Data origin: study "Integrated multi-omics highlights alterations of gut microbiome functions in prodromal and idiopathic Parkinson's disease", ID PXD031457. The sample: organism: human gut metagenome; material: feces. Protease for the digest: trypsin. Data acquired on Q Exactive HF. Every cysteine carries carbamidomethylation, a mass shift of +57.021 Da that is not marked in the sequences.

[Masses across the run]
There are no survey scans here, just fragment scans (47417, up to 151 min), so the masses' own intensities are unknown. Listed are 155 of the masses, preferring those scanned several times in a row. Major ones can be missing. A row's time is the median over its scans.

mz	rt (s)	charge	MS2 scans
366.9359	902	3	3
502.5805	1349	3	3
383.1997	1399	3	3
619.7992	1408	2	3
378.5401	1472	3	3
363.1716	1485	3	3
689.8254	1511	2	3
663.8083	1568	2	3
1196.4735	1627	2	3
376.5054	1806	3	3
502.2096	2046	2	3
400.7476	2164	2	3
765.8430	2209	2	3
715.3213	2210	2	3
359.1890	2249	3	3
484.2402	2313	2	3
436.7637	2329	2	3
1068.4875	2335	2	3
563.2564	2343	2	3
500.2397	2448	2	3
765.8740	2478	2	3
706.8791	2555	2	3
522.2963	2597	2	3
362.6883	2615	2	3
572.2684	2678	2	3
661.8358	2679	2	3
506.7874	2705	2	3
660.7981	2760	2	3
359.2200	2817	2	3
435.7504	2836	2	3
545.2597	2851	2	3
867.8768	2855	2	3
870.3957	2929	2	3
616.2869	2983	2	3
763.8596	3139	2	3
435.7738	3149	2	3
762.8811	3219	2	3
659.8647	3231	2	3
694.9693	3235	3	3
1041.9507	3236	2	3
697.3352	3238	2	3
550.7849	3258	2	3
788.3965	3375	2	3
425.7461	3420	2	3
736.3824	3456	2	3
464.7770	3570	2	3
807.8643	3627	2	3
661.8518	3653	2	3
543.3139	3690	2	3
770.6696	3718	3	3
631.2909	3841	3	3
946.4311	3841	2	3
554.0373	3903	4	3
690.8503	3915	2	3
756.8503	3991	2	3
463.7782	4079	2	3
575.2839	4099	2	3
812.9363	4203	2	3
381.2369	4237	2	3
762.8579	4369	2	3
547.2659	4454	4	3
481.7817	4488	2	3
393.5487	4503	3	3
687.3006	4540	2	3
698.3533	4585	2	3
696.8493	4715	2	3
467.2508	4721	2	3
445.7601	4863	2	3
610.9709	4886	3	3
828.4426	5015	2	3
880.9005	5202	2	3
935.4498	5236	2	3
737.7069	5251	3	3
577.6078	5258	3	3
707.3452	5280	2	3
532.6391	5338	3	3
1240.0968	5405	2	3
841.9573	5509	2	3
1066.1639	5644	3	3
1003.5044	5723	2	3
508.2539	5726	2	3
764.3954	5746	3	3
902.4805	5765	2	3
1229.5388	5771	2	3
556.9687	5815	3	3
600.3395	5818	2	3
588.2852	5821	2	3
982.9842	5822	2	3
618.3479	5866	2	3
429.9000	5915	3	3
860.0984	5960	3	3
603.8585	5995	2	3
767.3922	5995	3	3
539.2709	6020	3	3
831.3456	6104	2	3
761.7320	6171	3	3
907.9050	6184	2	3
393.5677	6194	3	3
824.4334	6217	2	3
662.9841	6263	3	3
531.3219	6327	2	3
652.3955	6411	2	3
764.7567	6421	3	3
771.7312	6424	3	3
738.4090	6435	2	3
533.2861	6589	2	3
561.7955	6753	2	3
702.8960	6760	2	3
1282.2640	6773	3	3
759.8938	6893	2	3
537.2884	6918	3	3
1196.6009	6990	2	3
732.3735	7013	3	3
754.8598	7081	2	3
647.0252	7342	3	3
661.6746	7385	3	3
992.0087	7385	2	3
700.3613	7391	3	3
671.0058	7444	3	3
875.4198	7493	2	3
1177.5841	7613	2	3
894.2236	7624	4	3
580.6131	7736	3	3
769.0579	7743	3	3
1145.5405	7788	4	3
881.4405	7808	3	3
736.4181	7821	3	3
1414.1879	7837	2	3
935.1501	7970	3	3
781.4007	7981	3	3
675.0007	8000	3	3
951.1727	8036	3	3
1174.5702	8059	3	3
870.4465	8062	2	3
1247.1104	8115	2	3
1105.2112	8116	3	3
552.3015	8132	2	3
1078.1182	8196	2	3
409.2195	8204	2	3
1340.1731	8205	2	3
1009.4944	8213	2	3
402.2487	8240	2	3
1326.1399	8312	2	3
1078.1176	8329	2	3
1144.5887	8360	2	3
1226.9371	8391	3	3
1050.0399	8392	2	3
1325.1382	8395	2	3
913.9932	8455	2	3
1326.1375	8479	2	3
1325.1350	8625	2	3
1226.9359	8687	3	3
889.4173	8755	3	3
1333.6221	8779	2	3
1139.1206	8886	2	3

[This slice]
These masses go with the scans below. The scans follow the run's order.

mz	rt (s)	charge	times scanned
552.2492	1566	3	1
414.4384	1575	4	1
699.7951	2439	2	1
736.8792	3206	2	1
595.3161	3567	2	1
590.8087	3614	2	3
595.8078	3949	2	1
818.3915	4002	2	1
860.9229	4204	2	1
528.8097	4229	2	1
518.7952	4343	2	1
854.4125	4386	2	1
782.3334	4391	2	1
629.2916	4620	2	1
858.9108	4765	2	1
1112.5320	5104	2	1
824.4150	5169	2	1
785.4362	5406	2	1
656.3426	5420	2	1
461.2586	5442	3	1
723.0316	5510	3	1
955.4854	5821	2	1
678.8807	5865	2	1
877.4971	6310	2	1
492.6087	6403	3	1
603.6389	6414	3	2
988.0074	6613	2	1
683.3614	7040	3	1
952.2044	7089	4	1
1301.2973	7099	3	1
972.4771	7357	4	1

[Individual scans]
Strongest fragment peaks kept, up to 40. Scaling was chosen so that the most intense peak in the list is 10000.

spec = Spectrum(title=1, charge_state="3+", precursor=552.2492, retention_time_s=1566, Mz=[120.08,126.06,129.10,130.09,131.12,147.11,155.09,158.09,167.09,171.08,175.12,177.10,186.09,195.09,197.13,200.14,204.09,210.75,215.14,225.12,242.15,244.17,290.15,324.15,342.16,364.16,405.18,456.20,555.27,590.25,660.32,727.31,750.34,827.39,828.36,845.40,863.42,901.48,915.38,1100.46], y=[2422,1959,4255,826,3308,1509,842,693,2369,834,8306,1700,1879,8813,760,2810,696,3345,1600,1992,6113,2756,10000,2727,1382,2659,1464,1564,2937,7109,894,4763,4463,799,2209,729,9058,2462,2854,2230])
Assignments:
y1 +R	175.12
y2 +D	290.15
y3 +D	405.18
y5 +GQ	590.25
y6 +H	727.31
y6^2+	364.16
y7 +T	828.36
y8 +S	915.38
y10 +GQ	1100.46
b2 +HG	195.09
b3 +F	342.16
b5 +GG	456.20
b6 +V	555.27
b9 +GQS	827.39
y1-17	158.09
y15-18^2+	750.34
b3-18	324.15
a2	167.09
GQ internal	186.09
imm F	120.08
Assignment: HGFGGVGQSTHGQDDR - 99%

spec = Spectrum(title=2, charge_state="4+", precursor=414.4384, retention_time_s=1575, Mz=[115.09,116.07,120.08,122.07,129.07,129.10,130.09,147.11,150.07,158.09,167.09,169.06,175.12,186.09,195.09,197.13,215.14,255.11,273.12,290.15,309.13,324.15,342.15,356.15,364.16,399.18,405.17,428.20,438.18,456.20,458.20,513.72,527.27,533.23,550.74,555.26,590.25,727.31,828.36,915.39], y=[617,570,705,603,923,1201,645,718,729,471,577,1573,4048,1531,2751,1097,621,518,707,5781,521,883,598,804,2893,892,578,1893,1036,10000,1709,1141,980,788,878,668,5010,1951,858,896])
The same neutral mass as scan 1, in a different charge state and at about the same time. The peaks in common include scan 1's y1, y2, y3, y5, y6, y6^2+, y7 and y8.
Assignments:
y1 +R	175.12
y2 +D	290.15
y3 +D	405.17
y4 +Q	533.23
y5 +G	590.25
y6 +H	727.31
y6^2+	364.16
y7 +T	828.36
y8 +S	915.39
y8^2+	458.20
y10^2+ +GQ	550.74
b2 +HG	195.09
b3 +F	342.15
b4 +G	399.18
b5 +G	456.20
b6 +V	555.26
y1-17	158.09
y2-17	273.12
y9-17^2+	513.72
b3-18	324.15
a2	167.09
a5	428.20
a6	527.27
GQ internal	186.09
imm F	120.08
Assignment: HGFGGVGQSTHGQDDR - 99%

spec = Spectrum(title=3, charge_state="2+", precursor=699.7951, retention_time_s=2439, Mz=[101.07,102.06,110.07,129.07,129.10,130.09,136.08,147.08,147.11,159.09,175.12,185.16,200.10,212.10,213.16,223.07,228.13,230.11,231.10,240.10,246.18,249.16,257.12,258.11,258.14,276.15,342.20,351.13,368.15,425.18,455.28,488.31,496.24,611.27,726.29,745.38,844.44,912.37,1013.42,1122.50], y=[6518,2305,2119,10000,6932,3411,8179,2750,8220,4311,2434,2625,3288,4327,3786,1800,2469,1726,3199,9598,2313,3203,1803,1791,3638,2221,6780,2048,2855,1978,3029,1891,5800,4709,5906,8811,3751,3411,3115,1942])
Assignments:
y1 +K	147.11
y2 +E	276.15
y4 +GY	496.24
y5 +D	611.27
y6 +D	726.29
y7 +W	912.37
y8 +T	1013.42
b2 +EQ	258.11
y1-18	129.10
y1-17	130.09
y2-18	258.14
b2-18	240.10
b3-18	368.15
a1	102.06
a2	230.11
QQ internal	257.12
imm Q	101.07
imm Y	136.08
imm W	159.09
Assignment: EQQTWDDGYEK - 99%

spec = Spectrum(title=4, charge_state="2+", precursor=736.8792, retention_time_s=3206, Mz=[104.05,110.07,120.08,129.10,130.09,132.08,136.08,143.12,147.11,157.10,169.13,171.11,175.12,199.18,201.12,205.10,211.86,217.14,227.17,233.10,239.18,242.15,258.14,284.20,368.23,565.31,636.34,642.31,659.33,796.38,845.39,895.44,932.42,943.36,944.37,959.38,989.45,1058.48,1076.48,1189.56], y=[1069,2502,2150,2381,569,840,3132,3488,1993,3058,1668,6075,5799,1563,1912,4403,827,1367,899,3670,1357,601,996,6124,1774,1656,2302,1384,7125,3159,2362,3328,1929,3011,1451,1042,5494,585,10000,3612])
Assignments:
y1 +R	175.12
y5	659.33
y7 +GE	845.39
y8 +S	932.42
y9 +G	989.45
y10 +S	1076.48
y11 +L	1189.56
b2 +AV	171.11
b3 +I	284.20
y5-17	642.31
a2	143.12
IL-28 internal	199.18
LS internal	201.12
IL internal	227.17
LSG internal	258.14
Assignment: AVILSGSGEPCQVR - 99%

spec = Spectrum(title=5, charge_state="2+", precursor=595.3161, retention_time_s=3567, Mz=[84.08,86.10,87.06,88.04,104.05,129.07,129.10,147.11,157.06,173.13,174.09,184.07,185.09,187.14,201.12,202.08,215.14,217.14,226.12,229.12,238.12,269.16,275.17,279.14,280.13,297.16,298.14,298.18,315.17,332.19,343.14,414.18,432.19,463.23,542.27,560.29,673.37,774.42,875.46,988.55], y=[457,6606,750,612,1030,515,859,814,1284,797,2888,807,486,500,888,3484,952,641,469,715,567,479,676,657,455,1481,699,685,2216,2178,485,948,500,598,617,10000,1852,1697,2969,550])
Assignments:
y1 +K	147.11
y3 +GA	275.17
y4 +G	332.19
y5 +M	463.23
y6 +P	560.29
y7 +L	673.37
y8 +T	774.42
y9 +T	875.46
y10 +L	988.55
b2 +NS	202.08
b3 +L	315.17
y1-18	129.10
y2-17	201.12
b2-18	184.07
b3-18	297.16
b3-17	298.14
a1	87.06
a2	174.09
GA internal	129.07
LT-28 internal	187.14
LT internal	215.14
PMGG internal	343.14
PMGGA internal	414.18
imm K-17	84.08
imm L/I	86.10
imm M	104.05
Assignment: NSLTTLPMGGAK - 99%

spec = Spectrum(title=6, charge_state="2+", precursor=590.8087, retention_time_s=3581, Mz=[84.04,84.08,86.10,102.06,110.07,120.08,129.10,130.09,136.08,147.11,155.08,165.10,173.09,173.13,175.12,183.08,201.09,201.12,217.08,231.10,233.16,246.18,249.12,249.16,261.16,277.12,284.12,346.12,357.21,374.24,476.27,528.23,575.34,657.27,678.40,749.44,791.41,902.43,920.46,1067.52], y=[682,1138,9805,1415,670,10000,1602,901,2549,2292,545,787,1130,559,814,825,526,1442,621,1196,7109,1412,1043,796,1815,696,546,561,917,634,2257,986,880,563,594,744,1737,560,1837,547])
Assignments:
y1 +K	147.11
y2 +V	246.18
y4 +TE	476.27
y5 +V	575.34
y7 +SE	791.41
y8 +E	920.46
y9 +F	1067.52
b2 +LF	261.16
y1-18	129.10
y1-17	130.09
y3-18	357.21
a2	233.16
VT-28 internal	173.13
VT internal	201.12
ES internal	217.08
TE internal	231.10
FE-28 internal	249.12
FE internal	277.12
ESE internal	346.12
imm E-18	84.04
imm K-17	84.08
imm L/I	86.10
imm E	102.06
imm F	120.08
Assignment: LFESEVTEVK - 99%

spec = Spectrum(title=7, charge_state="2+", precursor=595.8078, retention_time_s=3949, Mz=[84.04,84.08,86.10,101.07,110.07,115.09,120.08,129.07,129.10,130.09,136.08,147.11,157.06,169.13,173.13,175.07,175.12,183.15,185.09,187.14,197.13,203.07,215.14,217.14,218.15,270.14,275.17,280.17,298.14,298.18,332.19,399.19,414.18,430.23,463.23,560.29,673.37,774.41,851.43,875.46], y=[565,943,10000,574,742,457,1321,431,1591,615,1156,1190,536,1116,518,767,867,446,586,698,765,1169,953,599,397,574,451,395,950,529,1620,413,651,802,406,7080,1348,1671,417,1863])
Relative to scan 5, the neutral mass is about 0.98 Da heavier. The peaks in common include scan 5's y1, y3, y4, y5, y6, y7, y8 and y9. Shifted by that mass: that scan's b2 to 203.07.
Assignments:
y1 +K	147.11
y2 +A	218.15
y3 +G	275.17
y4 +G	332.19
y5 +M	463.23
y6 +P	560.29
y7 +L	673.37
y8 +T	774.41
y9 +T	875.46
b2 +N[Deamidated]S	203.07
y1-18	129.10
y1-17	130.09
b3-18	298.14
b4-18	399.19
a2	175.07
GA-28 internal	101.07
GA internal	129.07
LT-28 internal	187.14
LT-18 internal	197.13
LT internal	215.14
PMGGA internal	414.18
imm K-17	84.08
imm L/I	86.10
Assignment: N[Deamidated]SLTTLPMGGAK - 98%

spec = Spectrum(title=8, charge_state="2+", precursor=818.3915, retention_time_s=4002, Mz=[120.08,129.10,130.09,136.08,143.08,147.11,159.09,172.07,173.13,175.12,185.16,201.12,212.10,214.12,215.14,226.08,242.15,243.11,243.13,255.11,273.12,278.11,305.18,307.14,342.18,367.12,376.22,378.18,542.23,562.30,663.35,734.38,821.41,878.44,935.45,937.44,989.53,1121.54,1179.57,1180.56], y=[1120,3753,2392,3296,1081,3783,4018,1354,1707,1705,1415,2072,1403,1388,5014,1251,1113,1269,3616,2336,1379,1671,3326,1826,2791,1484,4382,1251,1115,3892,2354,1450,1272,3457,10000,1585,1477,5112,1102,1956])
Assignments:
y1 +K	147.11
y3 +GT	305.18
y4 +A	376.22
y5 +W	562.30
y6 +T	663.35
y7 +A	734.38
y8 +S	821.41
y9 +G	878.44
y10 +G	935.45
y11 +W	1121.54
b2 +LE	243.13
y1-18	129.10
y1-17	130.09
a2	215.14
NG internal	172.07
NGT-18 internal	255.11
NGT internal	273.12
imm W	159.09
Assignment: LENGTWGGSATWAGTK - 99%

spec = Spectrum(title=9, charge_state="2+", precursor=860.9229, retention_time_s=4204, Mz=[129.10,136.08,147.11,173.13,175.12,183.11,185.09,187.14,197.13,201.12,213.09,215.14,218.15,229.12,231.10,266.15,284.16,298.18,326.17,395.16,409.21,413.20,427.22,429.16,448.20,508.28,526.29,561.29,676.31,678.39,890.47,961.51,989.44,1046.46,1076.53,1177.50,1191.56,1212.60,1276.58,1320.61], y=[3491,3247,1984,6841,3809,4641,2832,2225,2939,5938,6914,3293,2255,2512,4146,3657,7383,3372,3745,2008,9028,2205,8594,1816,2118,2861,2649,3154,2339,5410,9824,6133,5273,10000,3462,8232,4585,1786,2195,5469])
Assignments:
y1 +R	175.12
y5	678.39
y7 +PD	890.47
y8 +A	961.51
y9 +D	1076.53
y10 +D	1191.56
y11 +E	1320.61
b2 +VT	201.12
b2-18	183.11
b3-18	284.16
a2	173.13
imm Y	136.08
Assignment: VTTVEDDAPDYVLQR - 99%
Apparently also in the isolation window: ETITVMGPSEDLDDAK (2+), giving y1 147.11, y2 218.15, b2 231.10, y4 448.20, y5 561.29, y6 676.31, y9 989.44, y10 1046.46, y11 1177.50

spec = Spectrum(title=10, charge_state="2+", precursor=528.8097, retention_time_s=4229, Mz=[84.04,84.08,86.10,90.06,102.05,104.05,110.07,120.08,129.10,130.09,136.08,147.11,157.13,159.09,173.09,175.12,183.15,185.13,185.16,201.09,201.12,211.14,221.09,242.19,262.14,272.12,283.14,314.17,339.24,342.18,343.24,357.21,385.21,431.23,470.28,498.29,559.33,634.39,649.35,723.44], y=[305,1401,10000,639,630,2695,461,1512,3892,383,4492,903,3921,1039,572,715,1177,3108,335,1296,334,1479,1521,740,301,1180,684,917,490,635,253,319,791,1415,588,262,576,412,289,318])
Assignments:
y1 +A	90.06
y2 +M	221.09
y4 +PI	431.23
y5 +K	559.33
b2 +LA	185.13
b3 +E	314.17
b4 +A	385.21
b5 +L	498.29
b7 +KP	723.44
a2	157.13
a4	357.21
AE-28 internal	173.09
PI-28 internal	183.15
AE internal	201.09
PI internal	211.14
LK internal	242.19
AEA internal	272.12
LKP internal	339.24
PIM internal	342.18
imm E-18	84.04
imm K-17	84.08
imm L/I	86.10
imm E	102.05
imm M	104.05
Assignment: LAEALKPIMA - 99%

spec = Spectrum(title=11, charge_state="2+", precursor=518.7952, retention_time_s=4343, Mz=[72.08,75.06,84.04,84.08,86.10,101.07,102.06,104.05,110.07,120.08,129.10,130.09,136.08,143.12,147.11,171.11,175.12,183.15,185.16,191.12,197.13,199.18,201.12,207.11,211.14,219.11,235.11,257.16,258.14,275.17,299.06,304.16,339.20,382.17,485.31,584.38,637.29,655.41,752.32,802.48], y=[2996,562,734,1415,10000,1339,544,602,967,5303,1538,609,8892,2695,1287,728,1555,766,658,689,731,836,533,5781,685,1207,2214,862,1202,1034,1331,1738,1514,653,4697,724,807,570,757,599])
Assignments:
y1 +K	147.11
y2 +Q	275.17
y4 +PL	485.31
y5 +V	584.38
y6 +A	655.41
y7 +F	802.48
b2 +AY	235.11
b3 +F	382.17
y1-18	129.10
y1-17	130.09
y2-18	257.16
y2-17	258.14
a2	207.11
AV-28 internal	143.12
AV internal	171.11
PL-28 internal	183.15
FA-28 internal	191.12
VP internal	197.13
PL internal	211.14
FA internal	219.11
PLQ internal	339.20
imm V	72.08
imm Q-17	84.04
imm K-17	84.08
imm L/I	86.10
imm Q	101.07
imm F	120.08
imm Y	136.08
Assignment: AYFAVPLQK - 99%

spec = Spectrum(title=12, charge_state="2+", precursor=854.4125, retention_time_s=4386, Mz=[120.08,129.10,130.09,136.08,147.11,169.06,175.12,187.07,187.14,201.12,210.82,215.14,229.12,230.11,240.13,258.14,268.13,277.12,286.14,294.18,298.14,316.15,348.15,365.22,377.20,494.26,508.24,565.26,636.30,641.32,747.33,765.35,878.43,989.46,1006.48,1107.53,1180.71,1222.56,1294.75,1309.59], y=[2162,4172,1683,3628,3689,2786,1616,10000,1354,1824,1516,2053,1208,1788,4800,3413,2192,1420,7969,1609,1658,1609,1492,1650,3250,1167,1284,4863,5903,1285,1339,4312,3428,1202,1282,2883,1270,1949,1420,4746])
Assignments:
y1 +K	147.11
y3 +TE	377.20
y4 +M	508.24
y5 +G	565.26
y6 +A	636.30
y7 +E	765.35
y8 +L	878.43
y9 +Q	1006.48
y10 +T	1107.53
y11 +D	1222.56
y12 +S	1309.59
b2 +EG	187.07
b3 +V	286.14
y1-18	129.10
y1-17	130.09
y7-18	747.33
y9-17	989.46
b2-18	169.06
b3-18	268.13
a3	258.14
LS internal	201.12
TQ internal	230.11
LSD-18 internal	298.14
LSD internal	316.15
Assignment: EGVLSDTQLEAGMTEK - 99%

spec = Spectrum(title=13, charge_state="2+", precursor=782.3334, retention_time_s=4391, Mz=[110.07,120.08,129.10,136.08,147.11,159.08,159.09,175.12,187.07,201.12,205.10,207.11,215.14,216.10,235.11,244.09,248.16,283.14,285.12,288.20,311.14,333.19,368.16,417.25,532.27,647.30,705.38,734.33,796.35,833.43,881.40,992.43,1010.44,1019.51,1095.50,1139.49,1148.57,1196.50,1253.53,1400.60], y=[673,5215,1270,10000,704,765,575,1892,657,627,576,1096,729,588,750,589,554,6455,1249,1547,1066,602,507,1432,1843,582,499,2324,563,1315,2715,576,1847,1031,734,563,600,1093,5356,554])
Assignments:
y1 +R	175.12
y2 +I	288.20
y3 +E	417.25
y4 +D	532.27
y5 +D	647.30
y6 +S	734.33
y7 +F	881.40
y8 +E	1010.44
y9 +E	1139.49
y10 +G	1196.50
y11 +G	1253.53
y12 +F	1400.60
b2 +YF	311.14
b3 +G	368.16
y8-18	992.43
a2	283.14
GE-28 internal	159.08
GE internal	187.07
FG internal	205.10
FS-28 internal	207.11
FS internal	235.11
GGE internal	244.09
imm F	120.08
imm Y	136.08
Assignment: YFGGEEFSDDEIR - 99%

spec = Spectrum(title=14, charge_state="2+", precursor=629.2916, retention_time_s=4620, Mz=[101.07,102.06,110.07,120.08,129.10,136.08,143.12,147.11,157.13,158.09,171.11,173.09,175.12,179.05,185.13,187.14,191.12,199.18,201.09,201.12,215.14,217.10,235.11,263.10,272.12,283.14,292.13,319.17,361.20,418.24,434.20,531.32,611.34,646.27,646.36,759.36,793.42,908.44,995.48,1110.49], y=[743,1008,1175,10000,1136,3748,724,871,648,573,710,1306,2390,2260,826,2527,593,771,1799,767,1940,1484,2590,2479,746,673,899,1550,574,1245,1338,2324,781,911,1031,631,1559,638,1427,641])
Assignments:
y1 +R	175.12
y3 +SG	319.17
y4 +V	418.24
y5 +L	531.32
y6 +D	646.36
y7 +F	793.42
y8 +D	908.44
y9 +S	995.48
y10 +D	1110.49
b2 +FD	263.10
y1-17	158.09
a2	235.11
imm F	120.08
Assignment: FDSDFDLVSGR - 99%

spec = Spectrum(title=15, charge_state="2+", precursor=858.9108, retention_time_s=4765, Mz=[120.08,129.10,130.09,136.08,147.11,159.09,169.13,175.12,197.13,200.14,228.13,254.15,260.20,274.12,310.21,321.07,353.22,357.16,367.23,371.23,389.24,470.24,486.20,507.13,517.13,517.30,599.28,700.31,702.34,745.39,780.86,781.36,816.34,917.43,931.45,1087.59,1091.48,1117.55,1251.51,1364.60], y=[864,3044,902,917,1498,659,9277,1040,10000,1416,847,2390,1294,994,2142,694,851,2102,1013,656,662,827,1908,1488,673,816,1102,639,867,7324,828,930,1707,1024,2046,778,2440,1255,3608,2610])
Assignments:
y1 +K	147.11
y2 +L	260.20
y3 +E	389.24
y4 +Q	517.30
y6 +PM	745.39
y8 +GE	931.45
y9 +C	1091.48
y10 +C	1251.51
y11 +I	1364.60
y13^2+ +PV	780.86
b3 +GVP	254.15
b4 +V	353.22
y1-17	130.09
a2	129.10
VP-28 internal	169.13
VP internal	197.13
IC internal	274.12
PVI internal	310.21
CC internal	321.07
PMQ internal	357.16
PVIC internal	470.24
EPMQ internal	486.20
CCGE internal	507.13
PMQEL internal	599.28
y13^2+ M+1	781.36
Assignment: GVPVICCGEPMQELK - 99%

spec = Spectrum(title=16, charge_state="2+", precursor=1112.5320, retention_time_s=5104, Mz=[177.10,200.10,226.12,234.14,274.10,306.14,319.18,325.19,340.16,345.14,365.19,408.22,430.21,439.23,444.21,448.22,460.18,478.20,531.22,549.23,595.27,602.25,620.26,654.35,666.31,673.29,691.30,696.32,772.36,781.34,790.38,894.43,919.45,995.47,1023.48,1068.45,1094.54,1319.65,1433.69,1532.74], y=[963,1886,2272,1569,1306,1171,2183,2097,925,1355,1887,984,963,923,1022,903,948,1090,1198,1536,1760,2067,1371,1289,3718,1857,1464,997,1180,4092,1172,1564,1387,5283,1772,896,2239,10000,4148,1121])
Assignments:
y2 +SK	234.14
y3 +M	365.19
y5 +TE	595.27
y6 +A	666.31
y7 +D	781.34
y8 +I	894.43
y9 +T	995.47
y10 +V	1094.54
y12 +PQ	1319.65
y13 +N	1433.69
y14 +V	1532.74
b3 +AAG	200.10
b5 +FT	448.22
b7 +GD	620.26
b8 +A	691.30
b9 +V	790.38
b5-18	430.21
b7-18	602.25
b8-18	673.29
b9-18	772.36
PQ internal	226.12
TGD internal	274.10
GFT internal	306.14
PQV internal	325.19
NPQ internal	340.16
TGDA internal	345.14
VNPQ internal	439.23
Assignment: AAGFTGDAVNPQVTIDATEMSK with an M+1 precursor - 99%

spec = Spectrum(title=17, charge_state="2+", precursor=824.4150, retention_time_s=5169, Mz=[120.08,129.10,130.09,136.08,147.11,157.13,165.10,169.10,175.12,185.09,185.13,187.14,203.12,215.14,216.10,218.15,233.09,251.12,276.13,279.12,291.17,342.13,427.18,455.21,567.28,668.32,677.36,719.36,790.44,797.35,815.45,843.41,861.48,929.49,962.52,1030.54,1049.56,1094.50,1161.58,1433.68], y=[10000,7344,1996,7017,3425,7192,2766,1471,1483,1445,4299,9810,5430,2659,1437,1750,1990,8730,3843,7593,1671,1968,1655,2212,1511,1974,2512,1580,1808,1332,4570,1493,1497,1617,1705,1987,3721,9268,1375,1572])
Assignments:
y1 +K	147.11
y7	815.45
y8 +N	929.49
y9 +T	1030.54
y10 +M	1161.58
y14	1433.68
b2 +TL	215.14
y1-18	129.10
y1-17	130.09
a2	187.14
SGA internal	216.10
PIED internal	455.21
Assignment: TLGSGAMTNPIEDITK - 90%

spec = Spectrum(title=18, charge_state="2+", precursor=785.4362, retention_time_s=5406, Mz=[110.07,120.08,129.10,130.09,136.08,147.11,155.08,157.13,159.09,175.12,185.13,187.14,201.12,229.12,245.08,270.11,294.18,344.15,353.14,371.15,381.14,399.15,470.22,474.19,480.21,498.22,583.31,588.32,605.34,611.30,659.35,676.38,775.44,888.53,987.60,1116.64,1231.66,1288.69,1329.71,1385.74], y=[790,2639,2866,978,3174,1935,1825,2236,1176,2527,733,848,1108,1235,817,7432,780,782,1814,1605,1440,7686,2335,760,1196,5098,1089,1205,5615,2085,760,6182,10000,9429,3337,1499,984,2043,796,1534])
Assignments:
y1 +R	175.12
y5	605.34
y6 +A	676.38
y7 +V	775.44
y8 +I	888.53
y9 +V	987.60
y10 +E	1116.64
y11 +D	1231.66
y12 +G	1288.69
y13 +P	1385.74
b2 +AL	185.13
y5-17	588.32
y6-17	659.35
a2	157.13
PG internal	155.08
EV-28 internal	201.12
EV internal	229.12
DE internal	245.08
PGD internal	270.11
DEV internal	344.15
PGDE internal	399.15
PGDEV internal	498.22
PGDEVI internal	611.30
imm Y	136.08
Assignment: ALPGDEVIVAPGLYR - 99%

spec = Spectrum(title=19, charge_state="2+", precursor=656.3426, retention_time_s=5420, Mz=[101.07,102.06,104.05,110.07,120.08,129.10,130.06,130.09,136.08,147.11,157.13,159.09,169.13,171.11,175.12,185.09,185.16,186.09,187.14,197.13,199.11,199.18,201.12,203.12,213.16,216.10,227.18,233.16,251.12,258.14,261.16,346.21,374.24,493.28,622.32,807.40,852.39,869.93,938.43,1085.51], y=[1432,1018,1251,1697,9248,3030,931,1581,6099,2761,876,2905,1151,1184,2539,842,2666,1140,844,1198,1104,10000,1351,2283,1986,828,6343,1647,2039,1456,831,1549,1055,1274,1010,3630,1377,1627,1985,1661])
Assignments:
y1 +K	147.11
y3 +AQ	346.21
y4 +F	493.28
y5 +E	622.32
y7 +GQ	807.40
y8 +M	938.43
y9 +F	1085.51
b2 +LL	227.18
b3 +F	374.24
y1-18	129.10
y1-17	130.09
y2-17	258.14
a2	199.18
GQ internal	186.09
LF-28 internal	233.16
LF internal	261.16
imm Q	101.07
imm E	102.06
imm M	104.05
imm F	120.08
Assignment: LLFMGQEFAQK - 99%

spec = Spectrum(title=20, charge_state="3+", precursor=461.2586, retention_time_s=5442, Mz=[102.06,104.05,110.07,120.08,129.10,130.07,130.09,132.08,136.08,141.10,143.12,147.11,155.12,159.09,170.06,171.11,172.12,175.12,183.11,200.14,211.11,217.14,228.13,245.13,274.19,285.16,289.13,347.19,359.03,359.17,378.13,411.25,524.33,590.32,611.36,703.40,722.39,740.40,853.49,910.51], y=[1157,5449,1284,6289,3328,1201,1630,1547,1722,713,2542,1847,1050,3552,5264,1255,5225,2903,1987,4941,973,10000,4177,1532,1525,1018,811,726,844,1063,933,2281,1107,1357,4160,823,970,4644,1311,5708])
Assignments:
y1 +R	175.12
y2 +V	274.19
y3 +H	411.25
y4 +L	524.33
y5 +S	611.36
y6 +E	740.40
y7 +L	853.49
y8 +G	910.51
b2 +ML	245.13
b3 +N	359.17
y6-18	722.39
a2	217.14
LG-28 internal	143.12
LG internal	171.11
LN-28 internal	200.14
LN internal	228.13
NLG internal	285.16
imm E	102.06
imm M	104.05
imm H	110.07
Assignment: MLNLGLESLHVR - 99%

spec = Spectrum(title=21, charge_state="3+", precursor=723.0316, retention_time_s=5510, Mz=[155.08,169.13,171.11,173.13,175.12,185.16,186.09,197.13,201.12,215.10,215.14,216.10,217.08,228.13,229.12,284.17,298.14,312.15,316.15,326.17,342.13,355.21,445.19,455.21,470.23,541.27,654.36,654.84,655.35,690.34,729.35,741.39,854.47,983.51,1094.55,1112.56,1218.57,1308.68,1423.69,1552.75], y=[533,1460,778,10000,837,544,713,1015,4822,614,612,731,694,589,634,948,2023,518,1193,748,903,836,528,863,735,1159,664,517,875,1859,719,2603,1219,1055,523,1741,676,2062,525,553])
Assignments:
y2 +HK	284.17
y3 +A	355.21
y4 +D	470.23
y5 +A	541.27
y6 +L	654.36
y7 +S	741.39
y8 +I	854.47
y9 +E	983.51
y10 +E	1112.56
y12 +PV	1308.68
y12^2+	654.84
y13 +D	1423.69
y14 +E	1552.75
b2 +TV	201.12
y10-18	1094.55
a2	173.13
PV-28 internal	169.13
PV internal	197.13
VD internal	215.10
DT internal	217.08
VE internal	229.12
VDT-18 internal	298.14
DPV internal	312.15
VDT internal	316.15
PVE internal	326.17
EDP internal	342.13
DTVE internal	445.19
PVEE internal	455.21
Assignment: TVVDTVEDPVEEISLADAHK - 98%

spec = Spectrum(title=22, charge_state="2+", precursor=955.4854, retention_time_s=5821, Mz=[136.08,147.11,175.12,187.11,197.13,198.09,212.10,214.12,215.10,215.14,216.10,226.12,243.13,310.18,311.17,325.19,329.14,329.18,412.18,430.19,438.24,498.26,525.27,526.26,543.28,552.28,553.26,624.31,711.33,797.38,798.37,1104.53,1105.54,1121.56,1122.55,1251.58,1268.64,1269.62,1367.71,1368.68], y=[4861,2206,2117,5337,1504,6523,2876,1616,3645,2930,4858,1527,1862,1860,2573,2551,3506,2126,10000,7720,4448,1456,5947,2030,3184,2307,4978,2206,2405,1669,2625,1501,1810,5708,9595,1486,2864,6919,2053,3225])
Assignments:
y1 +K	147.11
y2 +Y	310.18
y4 +GA	438.24
y5 +N	552.28
y8 +SSA	797.38
y11 +PNL	1121.56
y12 +F	1268.64
y13 +V	1367.71
b2 +DV	215.10
b3 +N	329.14
b4 +T	430.19
b5 +L	543.28
y11-17	1104.53
y12-17	1251.58
b4-18	412.18
b5-18	525.27
a2	187.11
TL-18 internal	197.13
NT-18 internal	198.09
PN internal	212.10
VN internal	214.12
TL internal	215.14
NT internal	216.10
NTL-18 internal	311.17
PNL internal	325.19
NTL internal	329.18
imm Y	136.08
y11-17 M+1	1105.54
Assignment: DVNTLVFPNLSSANGAYK - 99%

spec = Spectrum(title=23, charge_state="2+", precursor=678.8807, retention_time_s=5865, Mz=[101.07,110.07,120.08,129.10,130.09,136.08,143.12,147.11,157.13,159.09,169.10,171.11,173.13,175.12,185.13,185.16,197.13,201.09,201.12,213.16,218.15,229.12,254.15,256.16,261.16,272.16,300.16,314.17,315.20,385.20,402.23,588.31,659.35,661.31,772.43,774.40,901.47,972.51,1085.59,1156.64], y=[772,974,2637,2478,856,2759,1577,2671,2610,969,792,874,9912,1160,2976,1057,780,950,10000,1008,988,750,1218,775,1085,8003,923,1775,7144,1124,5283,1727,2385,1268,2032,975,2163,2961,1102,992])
Assignments:
y1 +K	147.11
y2 +A	218.15
y3 +P	315.20
y4 +S	402.23
y5 +W	588.31
y6 +A	659.35
y7 +I	772.43
y8 +E	901.47
y9 +A	972.51
y10 +L	1085.59
y11 +A	1156.64
b2 +SL	201.12
b3 +A	272.16
y1-18	129.10
y1-17	130.09
b3-18	254.15
a2	173.13
LA-28 internal	157.13
PA internal	169.10
LA internal	185.13
AE internal	201.09
ALA internal	256.16
LAE internal	314.17
imm W	159.09
Assignment: SLALAEIAWSPAK - 99%

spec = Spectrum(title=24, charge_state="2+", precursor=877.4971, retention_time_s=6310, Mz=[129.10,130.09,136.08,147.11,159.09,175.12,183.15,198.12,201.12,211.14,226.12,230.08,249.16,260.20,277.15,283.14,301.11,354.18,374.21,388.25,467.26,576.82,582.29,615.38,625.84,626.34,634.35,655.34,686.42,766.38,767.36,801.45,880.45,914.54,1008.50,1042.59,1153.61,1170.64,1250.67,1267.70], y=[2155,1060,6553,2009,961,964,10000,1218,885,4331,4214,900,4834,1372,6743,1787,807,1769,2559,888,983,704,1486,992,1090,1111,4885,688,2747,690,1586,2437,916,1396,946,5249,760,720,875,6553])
Assignments:
y1 +K	147.11
y2 +L	260.20
y3 +Q	388.25
y5 +NL	615.38
y6 +A	686.42
y7 +D	801.45
y8 +L	914.54
y10 +GA	1042.59
y11 +Q	1170.64
y12 +P	1267.70
y12^2+	634.35
b2 +YL	277.15
b3 +P	374.21
y1-18	129.10
y1-17	130.09
y11-17	1153.61
y11-18^2+	576.82
y12-17	1250.67
y12-17^2+	625.84
a2	249.16
LP-28 internal	183.15
PQ-28 internal	198.12
LP internal	211.14
PQ internal	226.12
PQG internal	283.14
DAN internal	301.11
PQGA internal	354.18
PQGAL internal	467.26
PQGALD internal	582.29
imm Y	136.08
y12-17^2+ M+1	626.34
Assignment: YLPIPQGALDANLQLK - 99%

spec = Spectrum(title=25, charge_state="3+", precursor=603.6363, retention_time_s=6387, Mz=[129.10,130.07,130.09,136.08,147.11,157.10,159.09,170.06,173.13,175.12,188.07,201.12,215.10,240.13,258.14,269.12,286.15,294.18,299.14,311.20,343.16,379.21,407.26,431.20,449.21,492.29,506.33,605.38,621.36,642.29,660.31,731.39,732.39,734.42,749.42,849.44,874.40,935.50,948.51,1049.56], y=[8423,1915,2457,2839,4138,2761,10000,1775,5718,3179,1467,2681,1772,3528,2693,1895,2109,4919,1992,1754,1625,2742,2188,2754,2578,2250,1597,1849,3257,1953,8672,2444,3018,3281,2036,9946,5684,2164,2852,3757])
Assignments:
y1 +K	147.11
y2 +F	294.18
y3 +L	407.26
y4 +V	506.33
y5 +D	621.36
y6 +Q	749.42
y7 +W	935.50
b2 +ER	286.15
b3 +Y	449.21
b5 +PN	660.31
b7 +VD	874.40
y1-18	129.10
y1-17	130.09
y6-17	732.39
b2-17	269.12
b3-18	431.20
b5-18	642.29
VD internal	215.10
QDV internal	343.16
imm Y	136.08
imm W	159.09
Assignment: ERYPNVDWQDVLFK - 99%

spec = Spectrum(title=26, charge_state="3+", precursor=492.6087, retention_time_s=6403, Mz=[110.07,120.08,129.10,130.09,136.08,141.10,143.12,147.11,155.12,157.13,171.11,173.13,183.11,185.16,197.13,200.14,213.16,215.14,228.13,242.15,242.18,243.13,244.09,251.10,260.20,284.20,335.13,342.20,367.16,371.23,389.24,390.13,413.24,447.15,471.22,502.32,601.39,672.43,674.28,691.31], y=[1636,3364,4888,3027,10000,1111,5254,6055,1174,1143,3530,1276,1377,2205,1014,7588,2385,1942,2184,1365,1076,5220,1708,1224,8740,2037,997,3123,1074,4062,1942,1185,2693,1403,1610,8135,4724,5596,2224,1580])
Assignments:
y1 +K	147.11
y2 +I	260.20
y3 +E	389.24
y4 +L	502.32
y5 +V	601.39
y6 +A	672.43
b2 +NI	228.13
b4 +EN	471.22
b6 +YG	691.31
y1-18	129.10
y1-17	130.09
y2-18	242.18
y3-18	371.23
b6-17	674.28
a2	200.14
GL-28 internal	143.12
GL internal	171.11
VL-28 internal	185.16
VL internal	213.16
IE-28 internal	215.14
GLA internal	242.15
IE internal	243.13
EN internal	244.09
LAV internal	284.20
NYG internal	335.13
VLE internal	342.20
AVLE internal	413.24
imm Y	136.08
Assignment: NIENYGLAVLEIK - 99%

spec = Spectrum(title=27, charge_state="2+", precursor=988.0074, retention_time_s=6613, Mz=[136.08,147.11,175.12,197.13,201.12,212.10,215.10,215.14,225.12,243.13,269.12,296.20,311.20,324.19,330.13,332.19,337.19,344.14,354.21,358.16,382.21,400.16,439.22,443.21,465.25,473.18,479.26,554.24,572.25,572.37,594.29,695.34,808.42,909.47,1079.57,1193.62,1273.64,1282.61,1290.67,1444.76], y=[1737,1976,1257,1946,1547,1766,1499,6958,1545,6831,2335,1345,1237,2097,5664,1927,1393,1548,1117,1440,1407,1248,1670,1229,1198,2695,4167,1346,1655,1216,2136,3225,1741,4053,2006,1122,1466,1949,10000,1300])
Assignments:
y1 +K	147.11
y4 +GGA	332.19
y5 +F	479.26
y6 +D	594.29
y7 +T	695.34
y8 +L	808.42
y9 +T	909.47
y11 +GL	1079.57
y12 +N	1193.62
y13 +P	1290.67
b2 +EL	243.13
b5 +VDD	572.25
y2-17	201.12
y13-17	1273.64
b2-18	225.12
b3-18	324.19
b4-18	439.22
a2	215.14
PN internal	212.10
VD internal	215.10
PNG internal	269.12
VDD internal	330.13
DDL internal	344.14
LPNG internal	382.21
LVDD internal	443.21
Assignment: ELVDDLPNGLTLTDFGGAK - 99%

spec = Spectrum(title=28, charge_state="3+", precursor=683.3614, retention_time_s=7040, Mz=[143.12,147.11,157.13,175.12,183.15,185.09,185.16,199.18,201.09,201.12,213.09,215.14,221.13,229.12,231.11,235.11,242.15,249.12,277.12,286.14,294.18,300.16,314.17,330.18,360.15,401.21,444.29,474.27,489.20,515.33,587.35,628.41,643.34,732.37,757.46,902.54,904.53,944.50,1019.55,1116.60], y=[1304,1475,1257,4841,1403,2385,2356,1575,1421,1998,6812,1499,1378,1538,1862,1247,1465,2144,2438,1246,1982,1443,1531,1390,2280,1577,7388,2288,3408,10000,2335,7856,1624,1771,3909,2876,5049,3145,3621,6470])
Assignments:
y1 +R	175.12
y4 +GIV	444.29
y5 +A	515.33
y6 +I	628.41
y7 +E	757.46
y8 +F	904.53
y9 +D	1019.55
y10 +P	1116.60
b2 +FT	249.12
b2-18	231.11
b3-18	330.18
b6-18	643.34
a2	221.13
PD-28 internal	185.09
EA internal	201.09
TV internal	201.12
PD internal	213.09
VE internal	229.12
IAG internal	242.15
FE internal	277.12
VEA internal	300.16
EAL internal	314.17
PDF internal	360.15
PDFE internal	489.20
Assignment: FTVEALEAAPDFEIAGIVR - 99%

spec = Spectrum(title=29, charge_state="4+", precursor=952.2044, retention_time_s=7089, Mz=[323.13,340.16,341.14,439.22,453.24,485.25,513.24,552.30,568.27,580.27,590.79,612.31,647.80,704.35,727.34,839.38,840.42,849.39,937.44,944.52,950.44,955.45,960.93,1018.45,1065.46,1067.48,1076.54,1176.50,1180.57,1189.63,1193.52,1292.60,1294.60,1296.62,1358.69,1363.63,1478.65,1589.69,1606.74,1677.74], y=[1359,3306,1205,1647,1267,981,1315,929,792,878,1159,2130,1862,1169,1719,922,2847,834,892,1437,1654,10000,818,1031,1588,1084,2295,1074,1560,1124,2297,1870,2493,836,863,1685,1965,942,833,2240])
Assignments:
y3 +YEK	439.22
y4 +L	552.30
y6 +CH	849.39
y7 +T	950.44
y8 +D	1065.46
y9 +Q	1193.52
y10 +V	1292.60
y11 +A	1363.63
y12 +D	1478.65
y13 +Q	1606.74
y14 +A	1677.74
y14^2+	839.38
y17^2+ +GSV	960.93
y18^2+ +D	1018.45
b4	513.24
b5 +V	612.31
b6 +D	727.34
b7 +I	840.42
b8 +D	955.45
b10 +PQ	1180.57
b10^2+	590.79
b11 +N	1294.60
b11^2+	647.80
b12^2+ +I	704.35
y9-17	1176.50
y13-17	1589.69
b8-18	937.44
a4	485.25
PQN internal	340.16
DPQ internal	341.14
PQNI internal	453.24
Assignment: FLDHVDIDPQNIFTLDGSVAQDAVQDTCHLYEK with an M+2 precursor - 99%

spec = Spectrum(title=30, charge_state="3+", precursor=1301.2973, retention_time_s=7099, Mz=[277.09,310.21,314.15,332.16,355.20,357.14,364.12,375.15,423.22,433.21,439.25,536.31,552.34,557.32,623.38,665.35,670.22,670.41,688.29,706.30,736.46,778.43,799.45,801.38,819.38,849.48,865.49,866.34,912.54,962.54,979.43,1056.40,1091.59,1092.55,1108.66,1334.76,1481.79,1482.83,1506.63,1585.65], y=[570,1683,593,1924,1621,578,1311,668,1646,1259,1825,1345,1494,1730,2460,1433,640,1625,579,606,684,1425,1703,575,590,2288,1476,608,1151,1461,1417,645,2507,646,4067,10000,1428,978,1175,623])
Assignments:
y5	557.32
y6 +L	670.41
y7 +E	799.45
y8 +I	912.54
y10 +PV	1108.66
y12 +PE	1334.76
b13	1506.63
y3-18	355.20
b3-18	332.16
b4-18	433.21
b7-18	706.30
b8-18	819.38
b9-18	979.43
b14-18	1585.65
M[Oxidation]E internal	277.09
PVI internal	310.21
ESM[Oxidation] internal	364.12
TTGD internal	375.15
PEPV internal	423.22
EPVI internal	439.25
PEPVI internal	536.31
PVILE internal	552.34
PVIELA internal	623.38
Assignment: FTTTGDTICDEQHPVILESM[Oxidation]EFPEPVIELAIEPK - 60%

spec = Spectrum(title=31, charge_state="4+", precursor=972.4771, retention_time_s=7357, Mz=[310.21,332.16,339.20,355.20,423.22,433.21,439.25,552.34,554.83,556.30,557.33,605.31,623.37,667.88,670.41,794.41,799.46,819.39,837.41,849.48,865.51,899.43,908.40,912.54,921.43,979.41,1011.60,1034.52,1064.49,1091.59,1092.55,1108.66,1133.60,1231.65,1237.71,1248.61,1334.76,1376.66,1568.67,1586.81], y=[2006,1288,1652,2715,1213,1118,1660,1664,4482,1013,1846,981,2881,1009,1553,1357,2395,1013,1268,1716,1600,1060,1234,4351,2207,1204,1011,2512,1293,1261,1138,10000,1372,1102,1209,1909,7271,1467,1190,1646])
Assignments:
y5	557.33
y6 +L	670.41
y7 +E	799.46
y8 +I	912.54
y9 +V	1011.60
y10 +P	1108.66
y10^2+	554.83
y11 +E	1237.71
y12 +P	1334.76
y12^2+	667.88
b16^2+	908.40
y3-18	355.20
y20-17^2+	1133.60
b3-18	332.16
b4-18	433.21
b8-18	819.39
b9-18	979.41
b19-17^2+	1064.49
PVI internal	310.21
PEPV internal	423.22
EPVI internal	439.25
PVILE internal	552.34
PVIELA internal	623.37
Assignment: FTTTGDTICDEQHPVILESMEFPEPVIELAIEPK with an M+1 precursor - 90%

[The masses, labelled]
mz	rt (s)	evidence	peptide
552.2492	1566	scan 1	HGFGGVGQSTHGQDDR
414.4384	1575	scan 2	HGFGGVGQSTHGQDDR
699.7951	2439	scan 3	EQQTWDDGYEK
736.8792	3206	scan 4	AVILSGSGEPCQVR
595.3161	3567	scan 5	NSLTTLPMGGAK
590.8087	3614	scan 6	LFESEVTEVK
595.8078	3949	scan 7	N[Deamidated]SLTTLPMGGAK
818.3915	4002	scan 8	LENGTWGGSATWAGTK
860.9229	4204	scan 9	VTTVEDDAPDYVLQR
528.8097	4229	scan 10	LAEALKPIMA
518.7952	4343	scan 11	AYFAVPLQK
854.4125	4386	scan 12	EGVLSDTQLEAGMTEK
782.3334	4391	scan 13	YFGGEEFSDDEIR
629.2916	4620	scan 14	FDSDFDLVSGR
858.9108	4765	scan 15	GVPVICCGEPMQELK
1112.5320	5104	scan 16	AAGFTGDAVNPQVTIDATEMSK with an M+1 precursor
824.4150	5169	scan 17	TLGSGAMTNPIEDITK
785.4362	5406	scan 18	ALPGDEVIVAPGLYR
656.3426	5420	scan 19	LLFMGQEFAQK
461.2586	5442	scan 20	MLNLGLESLHVR
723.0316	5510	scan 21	TVVDTVEDPVEEISLADAHK
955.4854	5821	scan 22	DVNTLVFPNLSSANGAYK
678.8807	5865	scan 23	SLALAEIAWSPAK
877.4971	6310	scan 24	YLPIPQGALDANLQLK
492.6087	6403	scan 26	NIENYGLAVLEIK
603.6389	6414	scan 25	ERYPNVDWQDVLFK
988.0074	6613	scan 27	ELVDDLPNGLTLTDFGGAK
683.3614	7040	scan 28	FTVEALEAAPDFEIAGIVR
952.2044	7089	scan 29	FLDHVDIDPQNIFTLDGSVAQDAVQDTCHLYEK with an M+2 precursor
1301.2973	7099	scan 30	FTTTGDTICDEQHPVILESM[Oxidation]EFPEPVIELAIEPK (uncertain)
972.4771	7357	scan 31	FTTTGDTICDEQHPVILESMEFPEPVIELAIEPK with an M+1 precursor